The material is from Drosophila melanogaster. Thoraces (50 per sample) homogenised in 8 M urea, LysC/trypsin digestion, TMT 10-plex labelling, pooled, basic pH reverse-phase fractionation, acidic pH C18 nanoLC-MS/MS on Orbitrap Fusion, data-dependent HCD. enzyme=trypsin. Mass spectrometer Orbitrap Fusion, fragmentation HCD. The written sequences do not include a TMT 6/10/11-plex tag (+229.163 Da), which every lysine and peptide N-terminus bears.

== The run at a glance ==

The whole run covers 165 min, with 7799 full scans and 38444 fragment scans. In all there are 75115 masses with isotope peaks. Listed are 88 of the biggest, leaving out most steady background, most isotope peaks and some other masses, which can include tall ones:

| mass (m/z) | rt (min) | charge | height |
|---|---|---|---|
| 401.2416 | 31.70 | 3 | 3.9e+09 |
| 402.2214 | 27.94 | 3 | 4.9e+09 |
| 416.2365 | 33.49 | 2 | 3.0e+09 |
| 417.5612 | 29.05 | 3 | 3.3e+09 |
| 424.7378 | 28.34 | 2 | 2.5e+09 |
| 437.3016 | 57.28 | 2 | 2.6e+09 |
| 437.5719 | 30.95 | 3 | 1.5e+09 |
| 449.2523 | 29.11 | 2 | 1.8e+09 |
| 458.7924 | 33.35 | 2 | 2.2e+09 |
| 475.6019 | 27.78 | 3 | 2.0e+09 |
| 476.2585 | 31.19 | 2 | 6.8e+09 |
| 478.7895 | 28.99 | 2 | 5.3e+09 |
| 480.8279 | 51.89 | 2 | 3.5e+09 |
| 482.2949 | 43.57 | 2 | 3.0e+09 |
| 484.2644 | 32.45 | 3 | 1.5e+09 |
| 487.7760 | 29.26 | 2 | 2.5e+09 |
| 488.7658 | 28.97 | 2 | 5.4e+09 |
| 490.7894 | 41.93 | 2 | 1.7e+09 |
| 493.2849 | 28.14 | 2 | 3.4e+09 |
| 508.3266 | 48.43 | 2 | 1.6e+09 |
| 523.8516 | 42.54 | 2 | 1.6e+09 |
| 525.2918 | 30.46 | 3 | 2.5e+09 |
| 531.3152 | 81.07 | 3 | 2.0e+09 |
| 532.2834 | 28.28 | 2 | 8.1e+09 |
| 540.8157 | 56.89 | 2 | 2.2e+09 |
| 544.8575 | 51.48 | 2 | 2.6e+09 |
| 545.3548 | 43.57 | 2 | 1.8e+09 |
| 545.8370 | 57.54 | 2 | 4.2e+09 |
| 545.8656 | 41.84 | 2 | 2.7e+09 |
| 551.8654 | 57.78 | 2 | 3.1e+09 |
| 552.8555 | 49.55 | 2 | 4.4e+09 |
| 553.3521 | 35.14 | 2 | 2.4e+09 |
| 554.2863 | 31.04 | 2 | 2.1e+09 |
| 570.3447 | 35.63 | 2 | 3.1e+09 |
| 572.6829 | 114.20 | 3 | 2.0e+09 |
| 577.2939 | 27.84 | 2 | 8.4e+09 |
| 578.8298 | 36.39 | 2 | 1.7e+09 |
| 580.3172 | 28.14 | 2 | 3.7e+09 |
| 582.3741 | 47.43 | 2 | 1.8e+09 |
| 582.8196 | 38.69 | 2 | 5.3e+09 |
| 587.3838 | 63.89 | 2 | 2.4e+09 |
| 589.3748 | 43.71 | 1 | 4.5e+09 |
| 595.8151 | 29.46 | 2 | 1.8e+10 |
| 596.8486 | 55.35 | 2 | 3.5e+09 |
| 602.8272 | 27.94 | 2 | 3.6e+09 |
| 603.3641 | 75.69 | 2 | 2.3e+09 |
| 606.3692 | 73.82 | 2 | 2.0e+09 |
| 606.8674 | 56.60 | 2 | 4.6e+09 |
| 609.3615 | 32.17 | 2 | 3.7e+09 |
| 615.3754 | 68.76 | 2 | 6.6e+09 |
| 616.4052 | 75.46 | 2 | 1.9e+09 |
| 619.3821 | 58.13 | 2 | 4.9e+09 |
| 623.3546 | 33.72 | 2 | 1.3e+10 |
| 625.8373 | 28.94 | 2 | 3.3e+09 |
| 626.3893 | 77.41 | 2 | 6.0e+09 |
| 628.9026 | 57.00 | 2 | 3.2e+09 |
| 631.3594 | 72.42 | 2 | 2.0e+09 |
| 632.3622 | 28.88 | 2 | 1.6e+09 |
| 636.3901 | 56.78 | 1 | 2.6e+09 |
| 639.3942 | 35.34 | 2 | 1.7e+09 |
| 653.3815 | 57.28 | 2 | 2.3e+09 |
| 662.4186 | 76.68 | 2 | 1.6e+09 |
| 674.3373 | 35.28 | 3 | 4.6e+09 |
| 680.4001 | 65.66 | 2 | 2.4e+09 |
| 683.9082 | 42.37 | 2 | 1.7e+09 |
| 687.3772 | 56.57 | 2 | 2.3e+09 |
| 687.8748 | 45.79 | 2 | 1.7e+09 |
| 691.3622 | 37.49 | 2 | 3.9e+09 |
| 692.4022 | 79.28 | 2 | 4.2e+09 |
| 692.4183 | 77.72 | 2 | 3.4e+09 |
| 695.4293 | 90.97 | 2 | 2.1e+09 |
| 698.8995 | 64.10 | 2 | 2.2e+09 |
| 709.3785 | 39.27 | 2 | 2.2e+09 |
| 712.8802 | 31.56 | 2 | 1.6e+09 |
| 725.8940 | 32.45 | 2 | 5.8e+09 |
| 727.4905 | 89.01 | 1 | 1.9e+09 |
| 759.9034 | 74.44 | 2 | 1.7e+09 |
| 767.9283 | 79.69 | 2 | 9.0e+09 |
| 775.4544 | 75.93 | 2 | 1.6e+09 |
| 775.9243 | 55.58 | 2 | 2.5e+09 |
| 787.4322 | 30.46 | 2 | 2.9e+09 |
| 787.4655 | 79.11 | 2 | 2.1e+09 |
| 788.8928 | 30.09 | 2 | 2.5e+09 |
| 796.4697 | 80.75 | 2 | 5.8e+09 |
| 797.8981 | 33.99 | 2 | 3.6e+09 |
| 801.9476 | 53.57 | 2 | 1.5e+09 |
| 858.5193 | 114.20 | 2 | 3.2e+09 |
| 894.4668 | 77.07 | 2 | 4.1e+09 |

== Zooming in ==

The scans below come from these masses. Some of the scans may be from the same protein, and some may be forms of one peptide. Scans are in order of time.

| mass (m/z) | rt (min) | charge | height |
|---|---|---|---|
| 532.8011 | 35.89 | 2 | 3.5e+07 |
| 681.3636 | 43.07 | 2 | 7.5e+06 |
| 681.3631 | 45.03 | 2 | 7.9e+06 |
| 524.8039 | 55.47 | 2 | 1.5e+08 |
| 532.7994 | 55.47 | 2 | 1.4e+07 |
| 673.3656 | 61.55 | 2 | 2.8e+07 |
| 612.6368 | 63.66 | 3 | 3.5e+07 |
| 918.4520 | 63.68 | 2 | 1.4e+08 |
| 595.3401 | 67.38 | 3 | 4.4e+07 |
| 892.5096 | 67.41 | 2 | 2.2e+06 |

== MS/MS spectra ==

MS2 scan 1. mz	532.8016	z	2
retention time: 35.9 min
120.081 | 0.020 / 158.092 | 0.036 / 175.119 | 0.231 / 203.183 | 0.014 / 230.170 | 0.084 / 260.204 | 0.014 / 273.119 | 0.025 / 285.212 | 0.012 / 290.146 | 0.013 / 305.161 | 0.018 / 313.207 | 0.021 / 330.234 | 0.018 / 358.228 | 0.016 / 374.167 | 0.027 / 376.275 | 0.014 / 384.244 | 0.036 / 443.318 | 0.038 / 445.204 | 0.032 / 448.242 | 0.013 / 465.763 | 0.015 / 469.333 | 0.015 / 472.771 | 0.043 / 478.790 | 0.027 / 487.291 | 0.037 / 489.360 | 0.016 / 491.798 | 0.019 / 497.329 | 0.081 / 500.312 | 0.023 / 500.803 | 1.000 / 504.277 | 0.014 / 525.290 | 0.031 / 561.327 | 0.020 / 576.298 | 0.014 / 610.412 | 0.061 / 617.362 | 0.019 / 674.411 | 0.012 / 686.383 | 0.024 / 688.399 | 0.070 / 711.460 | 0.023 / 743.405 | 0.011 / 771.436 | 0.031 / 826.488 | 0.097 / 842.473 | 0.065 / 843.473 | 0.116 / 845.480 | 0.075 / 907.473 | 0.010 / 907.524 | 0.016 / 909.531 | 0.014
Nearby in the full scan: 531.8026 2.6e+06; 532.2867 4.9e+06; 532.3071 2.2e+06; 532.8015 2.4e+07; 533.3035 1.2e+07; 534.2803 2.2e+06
Ions assigned:
158.092  y1-NH3
175.119  y1
230.170  whole tag
273.119  y2-NH3
290.146  y2
374.167  y3-NH3
384.244  b2-CH4SO
448.242  b2
497.329  b3-CH4SO
500.803  precursor-CH4SO^2+
504.277  y4
561.327  b3
610.412  b4-CH4SO
617.362  y5
674.411  b4
688.399  y6
711.460  b5-CH4SO
826.488  b6-CH4SO
Interpretation: M(ox)AILTDR
Est. probability: 99%

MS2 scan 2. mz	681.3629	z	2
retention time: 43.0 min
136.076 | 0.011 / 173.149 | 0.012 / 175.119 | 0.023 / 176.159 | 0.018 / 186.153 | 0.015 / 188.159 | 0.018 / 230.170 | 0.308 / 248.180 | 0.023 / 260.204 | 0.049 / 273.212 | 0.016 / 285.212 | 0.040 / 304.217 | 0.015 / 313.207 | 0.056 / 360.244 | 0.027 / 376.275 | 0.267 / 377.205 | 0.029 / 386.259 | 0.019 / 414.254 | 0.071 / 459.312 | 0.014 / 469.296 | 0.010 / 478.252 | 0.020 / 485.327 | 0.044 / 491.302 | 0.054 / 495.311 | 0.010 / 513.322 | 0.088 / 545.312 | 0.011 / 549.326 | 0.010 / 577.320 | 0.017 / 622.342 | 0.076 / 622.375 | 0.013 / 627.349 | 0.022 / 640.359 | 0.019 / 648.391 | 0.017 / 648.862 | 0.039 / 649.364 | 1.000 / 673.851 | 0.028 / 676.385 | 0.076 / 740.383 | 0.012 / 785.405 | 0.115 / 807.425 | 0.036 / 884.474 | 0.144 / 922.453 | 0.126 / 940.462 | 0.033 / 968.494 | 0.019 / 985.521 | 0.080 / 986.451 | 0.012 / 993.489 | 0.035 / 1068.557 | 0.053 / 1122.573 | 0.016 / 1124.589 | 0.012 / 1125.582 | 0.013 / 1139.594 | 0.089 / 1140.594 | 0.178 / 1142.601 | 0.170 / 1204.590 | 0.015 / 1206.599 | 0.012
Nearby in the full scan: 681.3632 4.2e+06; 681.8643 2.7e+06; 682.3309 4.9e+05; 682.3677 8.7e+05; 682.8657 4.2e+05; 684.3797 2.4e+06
Ions assigned:
136.076  Imm-Y
230.170  whole tag
376.275  y1
377.205  b1
414.254  b2-CH4SO
478.252  b2
491.302  y2
513.322  b3-CH4SO
549.326  a3
577.320  b3
622.342  y3
649.364  precursor-CH4SO^2+
676.385  b4-CH4SO
740.383  b4
785.405  y4
807.425  b5-CH4SO
884.474  y5
922.453  b6-CH4SO
968.494  y6-NH3
985.521  y6
986.451  b6
Interpretation: M(ox)TVYMDK
Est. probability: 99%

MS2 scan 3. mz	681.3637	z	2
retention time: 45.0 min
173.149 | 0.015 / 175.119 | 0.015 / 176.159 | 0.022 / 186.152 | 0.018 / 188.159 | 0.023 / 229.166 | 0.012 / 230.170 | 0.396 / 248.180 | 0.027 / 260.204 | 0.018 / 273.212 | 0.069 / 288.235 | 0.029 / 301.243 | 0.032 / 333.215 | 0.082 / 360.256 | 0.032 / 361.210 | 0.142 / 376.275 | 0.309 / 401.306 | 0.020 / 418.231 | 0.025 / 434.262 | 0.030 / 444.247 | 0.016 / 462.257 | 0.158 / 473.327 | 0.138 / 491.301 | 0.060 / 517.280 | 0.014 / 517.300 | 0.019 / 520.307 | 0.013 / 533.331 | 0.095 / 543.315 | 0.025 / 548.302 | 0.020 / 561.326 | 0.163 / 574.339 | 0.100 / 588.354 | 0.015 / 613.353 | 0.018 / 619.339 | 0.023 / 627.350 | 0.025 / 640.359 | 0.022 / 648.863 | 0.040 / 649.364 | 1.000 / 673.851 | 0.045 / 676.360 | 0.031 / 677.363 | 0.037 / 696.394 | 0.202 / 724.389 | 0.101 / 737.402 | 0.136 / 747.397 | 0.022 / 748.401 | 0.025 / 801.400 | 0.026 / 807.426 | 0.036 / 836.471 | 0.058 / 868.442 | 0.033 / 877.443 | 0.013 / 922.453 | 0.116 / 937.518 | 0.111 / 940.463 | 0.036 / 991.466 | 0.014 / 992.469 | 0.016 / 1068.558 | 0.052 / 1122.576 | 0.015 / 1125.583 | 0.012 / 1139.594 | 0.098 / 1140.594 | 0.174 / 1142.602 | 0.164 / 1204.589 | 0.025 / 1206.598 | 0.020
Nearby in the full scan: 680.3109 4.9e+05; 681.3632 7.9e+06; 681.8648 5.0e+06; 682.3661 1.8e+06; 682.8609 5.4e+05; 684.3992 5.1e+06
Ions assigned:
230.170  whole tag
333.215  a1
361.210  b1
376.275  y1
434.262  a2
444.247  b2-H2O
462.257  b2
491.301  y2
533.331  a3
543.315  b3-H2O
561.326  b3
574.339  y3-CH4SO
649.364  precursor-CH4SO^2+
696.394  a4
724.389  b4
737.402  y4-CH4SO
801.400  y4
807.426  b5-CH4SO
836.471  y5-CH4SO
922.453  b6-CH4SO
937.518  y6-CH4SO
Interpretation: MTVYM(ox)DK
Est. probability: 99%

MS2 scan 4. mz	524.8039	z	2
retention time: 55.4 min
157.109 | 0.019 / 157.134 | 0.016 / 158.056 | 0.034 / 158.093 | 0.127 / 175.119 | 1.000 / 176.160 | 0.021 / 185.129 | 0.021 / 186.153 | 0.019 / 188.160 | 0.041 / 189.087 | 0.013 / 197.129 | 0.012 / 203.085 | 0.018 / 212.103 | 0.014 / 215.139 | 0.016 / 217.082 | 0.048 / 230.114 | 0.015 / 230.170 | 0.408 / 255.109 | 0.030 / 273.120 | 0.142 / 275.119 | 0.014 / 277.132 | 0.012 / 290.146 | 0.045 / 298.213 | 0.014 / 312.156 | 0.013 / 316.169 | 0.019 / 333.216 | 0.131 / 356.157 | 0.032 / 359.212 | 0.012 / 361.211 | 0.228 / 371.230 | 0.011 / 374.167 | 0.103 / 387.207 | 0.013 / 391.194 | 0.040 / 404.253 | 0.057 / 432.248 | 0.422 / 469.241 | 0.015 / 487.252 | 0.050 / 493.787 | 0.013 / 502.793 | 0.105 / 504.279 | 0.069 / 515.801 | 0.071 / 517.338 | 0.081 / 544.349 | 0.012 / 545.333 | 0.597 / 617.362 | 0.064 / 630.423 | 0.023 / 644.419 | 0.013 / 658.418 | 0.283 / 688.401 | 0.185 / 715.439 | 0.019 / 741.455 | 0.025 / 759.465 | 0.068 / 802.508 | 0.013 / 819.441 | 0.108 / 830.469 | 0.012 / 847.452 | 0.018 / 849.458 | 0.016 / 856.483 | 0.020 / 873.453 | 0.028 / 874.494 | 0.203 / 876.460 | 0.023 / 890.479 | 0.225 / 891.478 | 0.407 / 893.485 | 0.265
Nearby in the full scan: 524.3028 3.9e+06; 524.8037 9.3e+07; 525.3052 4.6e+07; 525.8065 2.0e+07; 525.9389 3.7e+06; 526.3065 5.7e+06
Against scan 1, the neutral mass is about 16.00 Da lighter. Recurring here: scan 1's y1, y2, y4, y5 and y6. Shifted by that mass: that scan's b2 to 432.248, b3 to 545.333, b4 to 658.418.
Ions assigned:
157.109  y1-H2O
157.134  internal AI-CO
158.093  y1-NH3
175.119  y1
185.129  internal AI
189.087  internal TD-CO
197.129  internal LT-H2O
215.139  internal LT
217.082  internal TD
230.170  whole tag
273.120  y2-NH3
290.146  y2
298.213  internal AIL
333.216  a1
361.211  b1
374.167  y3-NH3
391.194  y3
404.253  a2
432.248  b2
487.252  y4-NH3
504.279  y4
515.801  precursor-H2O^2+
517.338  a3
545.333  b3
617.362  y5
630.423  a4
658.418  b4
688.401  y6
741.455  b5-H2O
759.465  b5
856.483  b6-H2O
874.494  b6
Interpretation: MAILTDR
Est. probability: 99%

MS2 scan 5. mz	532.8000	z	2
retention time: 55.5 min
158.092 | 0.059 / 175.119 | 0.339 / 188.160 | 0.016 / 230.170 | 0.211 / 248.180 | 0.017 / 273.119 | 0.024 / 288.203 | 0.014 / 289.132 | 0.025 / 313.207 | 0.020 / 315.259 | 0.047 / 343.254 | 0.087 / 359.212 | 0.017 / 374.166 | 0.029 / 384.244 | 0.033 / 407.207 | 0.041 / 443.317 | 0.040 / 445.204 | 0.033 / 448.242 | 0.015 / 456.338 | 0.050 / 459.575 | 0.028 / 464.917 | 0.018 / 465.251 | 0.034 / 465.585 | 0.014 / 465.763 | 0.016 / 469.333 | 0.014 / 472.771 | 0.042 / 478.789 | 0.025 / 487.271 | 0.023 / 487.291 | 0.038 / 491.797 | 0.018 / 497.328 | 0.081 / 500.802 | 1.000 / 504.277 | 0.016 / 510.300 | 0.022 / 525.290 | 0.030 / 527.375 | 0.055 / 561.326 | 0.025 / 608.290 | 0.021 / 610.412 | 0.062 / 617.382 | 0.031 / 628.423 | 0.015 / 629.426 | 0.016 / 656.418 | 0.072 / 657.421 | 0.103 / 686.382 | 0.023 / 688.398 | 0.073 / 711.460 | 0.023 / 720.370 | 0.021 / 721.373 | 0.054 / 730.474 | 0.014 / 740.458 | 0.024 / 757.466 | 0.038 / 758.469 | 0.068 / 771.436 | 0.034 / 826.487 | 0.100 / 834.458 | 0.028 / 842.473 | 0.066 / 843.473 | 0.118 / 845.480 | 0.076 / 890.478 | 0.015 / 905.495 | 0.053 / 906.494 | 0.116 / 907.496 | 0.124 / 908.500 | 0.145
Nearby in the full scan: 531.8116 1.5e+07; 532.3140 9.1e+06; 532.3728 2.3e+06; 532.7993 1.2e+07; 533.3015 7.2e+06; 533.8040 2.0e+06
The same precursor as scan 1, but 20 min later. The peaks in common include that scan's b2, b3, y1, y4 and y6.
Ions assigned:
158.092  y1-NH3
175.119  y1
230.170  whole tag
273.119  y2-NH3
374.166  y3-NH3
384.244  b2-CH4SO
448.242  b2
497.328  b3-CH4SO
500.802  precursor-CH4SO^2+
504.277  y4
561.326  b3
610.412  b4-CH4SO
688.398  y6
711.460  b5-CH4SO
826.487  b6-CH4SO
890.478  b6
Interpretation: M(ox)AILTDR
Est. probability: 90%

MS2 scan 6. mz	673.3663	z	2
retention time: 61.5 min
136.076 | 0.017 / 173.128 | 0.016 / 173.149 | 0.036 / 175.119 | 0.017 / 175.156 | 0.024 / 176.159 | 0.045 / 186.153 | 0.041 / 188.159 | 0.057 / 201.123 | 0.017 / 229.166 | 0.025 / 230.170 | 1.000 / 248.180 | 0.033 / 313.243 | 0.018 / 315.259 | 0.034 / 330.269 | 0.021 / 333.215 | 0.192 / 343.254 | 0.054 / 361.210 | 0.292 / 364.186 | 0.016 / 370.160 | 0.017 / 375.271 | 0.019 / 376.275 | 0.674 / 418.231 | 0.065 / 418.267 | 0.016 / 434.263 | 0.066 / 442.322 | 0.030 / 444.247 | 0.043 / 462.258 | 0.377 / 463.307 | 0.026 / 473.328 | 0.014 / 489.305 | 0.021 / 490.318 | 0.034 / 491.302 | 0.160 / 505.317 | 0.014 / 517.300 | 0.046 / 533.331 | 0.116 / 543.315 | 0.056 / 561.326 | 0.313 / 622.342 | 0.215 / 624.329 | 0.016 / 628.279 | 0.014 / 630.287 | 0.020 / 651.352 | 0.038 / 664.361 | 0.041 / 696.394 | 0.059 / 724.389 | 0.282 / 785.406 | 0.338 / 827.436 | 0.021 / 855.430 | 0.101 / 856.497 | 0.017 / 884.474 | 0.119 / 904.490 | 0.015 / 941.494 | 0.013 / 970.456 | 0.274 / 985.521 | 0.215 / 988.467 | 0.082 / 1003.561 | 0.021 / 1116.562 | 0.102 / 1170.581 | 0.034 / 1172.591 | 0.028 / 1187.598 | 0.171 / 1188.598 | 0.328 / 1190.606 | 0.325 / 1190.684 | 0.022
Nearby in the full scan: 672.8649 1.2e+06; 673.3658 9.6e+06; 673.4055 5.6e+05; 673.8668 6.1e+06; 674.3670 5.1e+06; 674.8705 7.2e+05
Compared with scan 2, the neutral mass is about 15.99 Da lighter. Recurring here: scan 2's y1, y2, y3, y4, y5 and y6. Moved by the same mass: scan 2's b1 to 361.210, b2 to 462.258, b3 to 561.326, b4 to 724.389, b6 to 970.456.
Ions assigned:
136.076  Imm-Y
173.128  internal TV-CO
201.123  internal TV
230.170  whole tag
333.215  a1
361.210  b1
364.186  internal TVY
376.275  y1
434.263  a2
444.247  b2-H2O
462.258  b2
491.302  y2
533.331  a3
543.315  b3-H2O
561.326  b3
622.342  y3
664.361  precursor-H2O^2+
696.394  a4
724.389  b4
785.406  y4
827.436  a5
855.430  b5
884.474  y5
970.456  b6
985.521  y6
Interpretation: MTVYMDK
Est. probability: 99%

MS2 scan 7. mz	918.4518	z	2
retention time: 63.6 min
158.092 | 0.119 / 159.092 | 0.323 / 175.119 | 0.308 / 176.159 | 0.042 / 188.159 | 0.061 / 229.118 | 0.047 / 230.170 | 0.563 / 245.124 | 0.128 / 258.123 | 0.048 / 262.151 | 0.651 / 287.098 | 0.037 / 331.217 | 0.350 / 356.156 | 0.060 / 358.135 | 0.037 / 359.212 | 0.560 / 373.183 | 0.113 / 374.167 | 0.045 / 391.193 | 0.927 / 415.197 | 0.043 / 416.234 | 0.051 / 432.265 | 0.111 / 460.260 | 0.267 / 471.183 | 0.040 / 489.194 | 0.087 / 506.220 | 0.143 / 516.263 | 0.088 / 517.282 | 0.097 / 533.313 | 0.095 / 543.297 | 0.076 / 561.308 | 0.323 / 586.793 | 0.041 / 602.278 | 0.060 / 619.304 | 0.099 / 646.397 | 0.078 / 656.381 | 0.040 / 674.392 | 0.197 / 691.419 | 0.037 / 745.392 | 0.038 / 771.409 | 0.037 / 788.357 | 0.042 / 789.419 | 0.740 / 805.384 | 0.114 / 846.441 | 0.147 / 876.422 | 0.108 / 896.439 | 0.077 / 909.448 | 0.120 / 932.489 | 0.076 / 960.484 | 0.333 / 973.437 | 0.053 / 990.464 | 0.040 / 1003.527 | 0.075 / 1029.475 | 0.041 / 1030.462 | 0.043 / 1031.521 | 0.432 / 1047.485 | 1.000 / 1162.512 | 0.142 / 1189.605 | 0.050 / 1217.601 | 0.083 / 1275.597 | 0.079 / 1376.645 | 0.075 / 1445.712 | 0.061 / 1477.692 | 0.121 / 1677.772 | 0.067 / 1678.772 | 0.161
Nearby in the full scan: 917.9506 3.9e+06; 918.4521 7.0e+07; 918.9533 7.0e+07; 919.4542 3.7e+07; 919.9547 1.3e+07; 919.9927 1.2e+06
Ions assigned:
158.092  y1-NH3
159.092  Imm-W
175.119  y1
229.118  internal LD
230.170  whole tag
245.124  y2-NH3
258.123  internal AW
262.151  y2
287.098  internal DGN
331.217  a1
358.135  internal DGNA
359.212  b1
373.183  y3-H2O
374.167  y3-NH3
391.193  y3
415.197  internal WLD
432.265  a2
460.260  b2
489.194  y4-NH3
506.220  y4
533.313  a3
543.297  b3-H2O
561.308  b3
602.278  y5-NH3
619.304  y5
646.397  a4
656.381  b4-H2O
674.392  b4
771.409  b5-H2O
788.357  y6-NH3
789.419  b5
805.384  y6
846.441  b6
876.422  y7
909.448  precursor-H2O^2+
932.489  a7
960.484  b7
973.437  y8-NH3
990.464  y8
1003.527  a8
1029.475  y9-H2O
1030.462  y9-NH3
1031.521  b8
1047.485  y9
1162.512  y10
1189.605  a9
1217.601  b9
1275.597  y11
1376.645  y12
1445.712  b11
1477.692  y13
Interpretation: ETTLDGNAWLDESR
Est. probability: 99%

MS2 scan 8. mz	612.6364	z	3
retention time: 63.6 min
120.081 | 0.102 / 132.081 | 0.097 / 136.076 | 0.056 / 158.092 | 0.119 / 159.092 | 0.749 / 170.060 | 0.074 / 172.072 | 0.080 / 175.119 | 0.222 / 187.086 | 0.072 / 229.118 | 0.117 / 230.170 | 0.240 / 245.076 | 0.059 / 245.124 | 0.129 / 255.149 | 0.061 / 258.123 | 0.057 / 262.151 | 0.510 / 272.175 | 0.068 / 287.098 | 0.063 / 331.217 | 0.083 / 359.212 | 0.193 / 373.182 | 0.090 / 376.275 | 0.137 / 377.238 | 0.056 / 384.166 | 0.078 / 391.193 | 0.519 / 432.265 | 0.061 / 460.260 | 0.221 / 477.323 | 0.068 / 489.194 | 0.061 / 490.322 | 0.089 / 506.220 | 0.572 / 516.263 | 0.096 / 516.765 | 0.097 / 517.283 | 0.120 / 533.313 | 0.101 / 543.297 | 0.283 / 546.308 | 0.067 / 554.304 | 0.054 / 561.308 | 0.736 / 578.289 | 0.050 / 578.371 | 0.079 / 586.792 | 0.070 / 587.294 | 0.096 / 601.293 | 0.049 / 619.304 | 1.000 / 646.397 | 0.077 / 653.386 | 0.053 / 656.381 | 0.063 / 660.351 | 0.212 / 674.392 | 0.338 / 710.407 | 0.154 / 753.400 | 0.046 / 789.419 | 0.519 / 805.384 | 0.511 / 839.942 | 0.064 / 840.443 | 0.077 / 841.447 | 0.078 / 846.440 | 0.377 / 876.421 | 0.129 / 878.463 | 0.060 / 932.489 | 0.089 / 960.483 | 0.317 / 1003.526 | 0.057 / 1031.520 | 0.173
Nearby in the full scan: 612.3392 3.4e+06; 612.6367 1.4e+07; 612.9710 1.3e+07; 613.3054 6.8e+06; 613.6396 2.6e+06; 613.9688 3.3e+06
Same neutral mass as scan 7, in a different charge state and at about the same time. The peaks in common include scan 7's b8, y1, y2, y3, y4, y5, y6 and y7.
Ions assigned:
158.092  y1-NH3
159.092  Imm-W
172.072  internal GN
175.119  y1
229.118  internal LD
230.170  whole tag
245.076  internal DE
245.124  y2-NH3
258.123  internal AW
262.151  y2
287.098  internal DGN
331.217  a1
359.212  b1
373.182  y3-H2O
391.193  y3
432.265  a2
460.260  b2
489.194  y4-NH3
506.220  y4
533.313  a3
543.297  b3-H2O
561.308  b3
601.293  y5-H2O
619.304  y5
646.397  a4
656.381  b4-H2O
674.392  b4
789.419  b5
805.384  y6
846.440  b6
876.421  y7
932.489  a7
960.483  b7
1003.526  a8
1031.520  b8
Interpretation: ETTLDGNAWLDESR
Est. probability: 99%

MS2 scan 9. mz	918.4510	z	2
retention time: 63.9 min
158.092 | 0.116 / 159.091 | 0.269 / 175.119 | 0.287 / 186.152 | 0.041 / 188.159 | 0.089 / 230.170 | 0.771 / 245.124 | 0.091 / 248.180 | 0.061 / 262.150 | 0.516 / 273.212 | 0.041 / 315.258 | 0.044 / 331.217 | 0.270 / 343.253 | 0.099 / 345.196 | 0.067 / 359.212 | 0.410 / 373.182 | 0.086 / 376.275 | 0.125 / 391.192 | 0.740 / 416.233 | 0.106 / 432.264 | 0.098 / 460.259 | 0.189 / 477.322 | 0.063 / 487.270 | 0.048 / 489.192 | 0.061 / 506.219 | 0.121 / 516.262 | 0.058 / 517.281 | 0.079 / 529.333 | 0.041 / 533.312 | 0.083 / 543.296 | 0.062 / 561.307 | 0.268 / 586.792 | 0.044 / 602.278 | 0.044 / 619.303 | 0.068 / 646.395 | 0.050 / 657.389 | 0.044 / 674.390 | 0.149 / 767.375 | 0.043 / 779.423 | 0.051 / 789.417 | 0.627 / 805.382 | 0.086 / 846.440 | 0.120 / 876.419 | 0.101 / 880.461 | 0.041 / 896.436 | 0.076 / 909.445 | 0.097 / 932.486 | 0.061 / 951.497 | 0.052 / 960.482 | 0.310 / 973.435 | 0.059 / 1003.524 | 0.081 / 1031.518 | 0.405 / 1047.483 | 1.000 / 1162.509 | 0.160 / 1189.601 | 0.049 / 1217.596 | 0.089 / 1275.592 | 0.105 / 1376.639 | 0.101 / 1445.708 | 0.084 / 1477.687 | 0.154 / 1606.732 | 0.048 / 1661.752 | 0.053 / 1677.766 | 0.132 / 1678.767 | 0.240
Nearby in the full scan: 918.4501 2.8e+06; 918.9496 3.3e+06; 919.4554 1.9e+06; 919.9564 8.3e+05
Same neutral mass as scan 8, in a different charge state and at about the same time. Recurring here: scan 8's b8, y1, y2, y3, y4, y5, y6 and y7.
Ions assigned:
158.092  y1-NH3
159.091  Imm-W
175.119  y1
230.170  whole tag
245.124  y2-NH3
262.150  y2
331.217  a1
359.212  b1
373.182  y3-H2O
391.192  y3
432.264  a2
460.259  b2
489.192  y4-NH3
506.219  y4
533.312  a3
543.296  b3-H2O
561.307  b3
602.278  y5-NH3
619.303  y5
646.395  a4
674.390  b4
789.417  b5
805.382  y6
846.440  b6
876.419  y7
909.445  precursor-H2O^2+
932.486  a7
960.482  b7
973.435  y8-NH3
1003.524  a8
1031.518  b8
1047.483  y9
1162.509  y10
1189.601  a9
1217.596  b9
1275.592  y11
1376.639  y12
1445.708  b11
1477.687  y13
Interpretation: ETTLDGNAWLDESR
Est. probability: 99%

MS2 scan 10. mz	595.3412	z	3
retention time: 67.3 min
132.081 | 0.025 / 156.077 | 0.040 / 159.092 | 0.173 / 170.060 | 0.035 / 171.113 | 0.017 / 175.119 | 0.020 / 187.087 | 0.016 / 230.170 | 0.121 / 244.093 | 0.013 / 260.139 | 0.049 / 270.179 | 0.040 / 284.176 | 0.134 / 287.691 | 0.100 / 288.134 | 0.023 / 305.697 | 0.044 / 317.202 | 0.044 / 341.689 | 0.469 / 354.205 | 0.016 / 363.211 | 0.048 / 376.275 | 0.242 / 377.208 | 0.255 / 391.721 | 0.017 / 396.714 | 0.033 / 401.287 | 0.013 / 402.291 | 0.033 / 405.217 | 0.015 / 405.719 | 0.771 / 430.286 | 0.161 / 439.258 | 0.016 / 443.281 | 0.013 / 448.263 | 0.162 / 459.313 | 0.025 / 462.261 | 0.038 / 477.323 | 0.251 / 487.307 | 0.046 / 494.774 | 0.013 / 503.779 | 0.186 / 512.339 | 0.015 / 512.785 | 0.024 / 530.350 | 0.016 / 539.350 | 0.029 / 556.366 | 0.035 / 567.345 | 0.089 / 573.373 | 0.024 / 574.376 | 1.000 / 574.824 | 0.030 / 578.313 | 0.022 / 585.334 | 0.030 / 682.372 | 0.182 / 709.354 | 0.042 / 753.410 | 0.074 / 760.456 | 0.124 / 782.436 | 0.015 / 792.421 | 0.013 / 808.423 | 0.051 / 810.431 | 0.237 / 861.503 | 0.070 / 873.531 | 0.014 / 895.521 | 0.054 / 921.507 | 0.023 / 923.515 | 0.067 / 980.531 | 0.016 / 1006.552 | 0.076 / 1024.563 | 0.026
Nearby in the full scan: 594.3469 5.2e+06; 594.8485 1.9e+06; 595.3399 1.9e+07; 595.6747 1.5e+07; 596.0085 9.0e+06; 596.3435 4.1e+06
Ions assigned:
159.092  Imm-W
171.113  internal GI
230.170  whole tag
244.093  internal DAG
260.139  internal TW-CO
284.176  b3^2+
287.691  y3^2+
288.134  internal TW
317.202  b1
341.689  b4^2+
376.275  y1
377.208  b5^2+
396.714  b6-H2O^2+
402.291  a2
405.719  b6^2+
430.286  b2
459.313  y2-H2O
462.261  b7^2+
477.323  y2
503.779  b8-H2O^2+
512.785  b8^2+
539.350  a3
556.366  y3-H2O
567.345  b3
574.376  y3
682.372  b4
753.410  b5
760.456  y4
782.436  a6
792.421  b6-H2O
810.431  b6
861.503  y5
895.521  a7
923.515  b7
1006.552  b8-H2O
1024.563  b8
Interpretation: SLHDAGITWPTK
Est. probability: 99%

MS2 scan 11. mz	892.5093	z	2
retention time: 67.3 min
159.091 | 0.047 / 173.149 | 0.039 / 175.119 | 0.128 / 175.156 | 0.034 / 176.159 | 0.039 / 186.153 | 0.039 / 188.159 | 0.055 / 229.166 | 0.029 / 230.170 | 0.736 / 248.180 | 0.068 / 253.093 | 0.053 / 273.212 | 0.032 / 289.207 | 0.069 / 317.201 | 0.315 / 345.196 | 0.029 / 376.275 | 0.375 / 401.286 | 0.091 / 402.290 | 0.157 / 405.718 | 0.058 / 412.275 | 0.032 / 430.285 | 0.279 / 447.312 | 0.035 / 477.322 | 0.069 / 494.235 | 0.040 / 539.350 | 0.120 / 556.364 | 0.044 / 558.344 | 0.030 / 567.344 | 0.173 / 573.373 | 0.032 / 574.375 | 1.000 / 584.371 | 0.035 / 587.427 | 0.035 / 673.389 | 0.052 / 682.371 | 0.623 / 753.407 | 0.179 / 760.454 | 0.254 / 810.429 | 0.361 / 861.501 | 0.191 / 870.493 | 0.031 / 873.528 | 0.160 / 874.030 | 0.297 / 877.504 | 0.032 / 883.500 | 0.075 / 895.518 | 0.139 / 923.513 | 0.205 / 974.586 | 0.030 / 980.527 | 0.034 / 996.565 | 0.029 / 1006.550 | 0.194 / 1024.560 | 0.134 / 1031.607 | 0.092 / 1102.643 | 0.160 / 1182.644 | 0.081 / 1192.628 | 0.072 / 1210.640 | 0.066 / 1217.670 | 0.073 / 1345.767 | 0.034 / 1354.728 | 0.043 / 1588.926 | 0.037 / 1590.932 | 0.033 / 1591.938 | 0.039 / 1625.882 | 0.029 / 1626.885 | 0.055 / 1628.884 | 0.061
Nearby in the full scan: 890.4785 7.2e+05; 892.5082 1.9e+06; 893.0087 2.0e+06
The same neutral mass as scan 10, in a different charge state and at about the same time. Shared peaks include that scan's b6^2+, b7, b8, y1, y2, y3, y4 and y5.
Ions assigned:
159.091  Imm-W
230.170  whole tag
253.093  internal HD
289.207  a1
317.201  b1
376.275  y1
402.290  a2
405.718  b6^2+
412.275  b2-H2O
430.285  b2
477.322  y2
539.350  a3
556.364  y3-H2O
567.344  b3
574.375  y3
682.371  b4
753.407  b5
760.454  y4
810.429  b6
861.501  y5
883.500  precursor-H2O^2+
895.518  a7
923.513  b7
974.586  y6
996.565  a8
1006.550  b8-H2O
1024.560  b8
1031.607  y7
1102.643  y8
1182.644  a9
1192.628  b9-H2O
1210.640  b9
1217.670  y9
1354.728  y10
Interpretation: SLHDAGITWPTK
Est. probability: 99%

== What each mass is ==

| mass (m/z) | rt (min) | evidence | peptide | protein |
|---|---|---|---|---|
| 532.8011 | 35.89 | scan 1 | M(ox)AILTDR | LManII |
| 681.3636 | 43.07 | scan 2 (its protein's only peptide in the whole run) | M(ox)TVYMDK | Agpat3 (rests on one peptide) |
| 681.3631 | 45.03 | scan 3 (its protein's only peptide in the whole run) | MTVYM(ox)DK | Agpat3 (rests on one peptide) |
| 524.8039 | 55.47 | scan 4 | MAILTDR | LManII |
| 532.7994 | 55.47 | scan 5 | M(ox)AILTDR | LManII |
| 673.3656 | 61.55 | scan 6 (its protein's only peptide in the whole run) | MTVYMDK | Agpat3 (rests on one peptide) |
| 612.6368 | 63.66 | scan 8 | ETTLDGNAWLDESR | LManII |
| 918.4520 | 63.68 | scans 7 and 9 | ETTLDGNAWLDESR | LManII |
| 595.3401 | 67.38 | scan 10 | SLHDAGITWPTK | LManII |
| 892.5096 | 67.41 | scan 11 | SLHDAGITWPTK | LManII |

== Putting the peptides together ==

- Scans 1, 4, 5, 7, 8, 9, 10 and 11: 3 peptides of Alpha-mannosidase (LManII, Q8IPB7). These scans cover residues 345-356, 787-793 and 955-968 of its 1080 residues.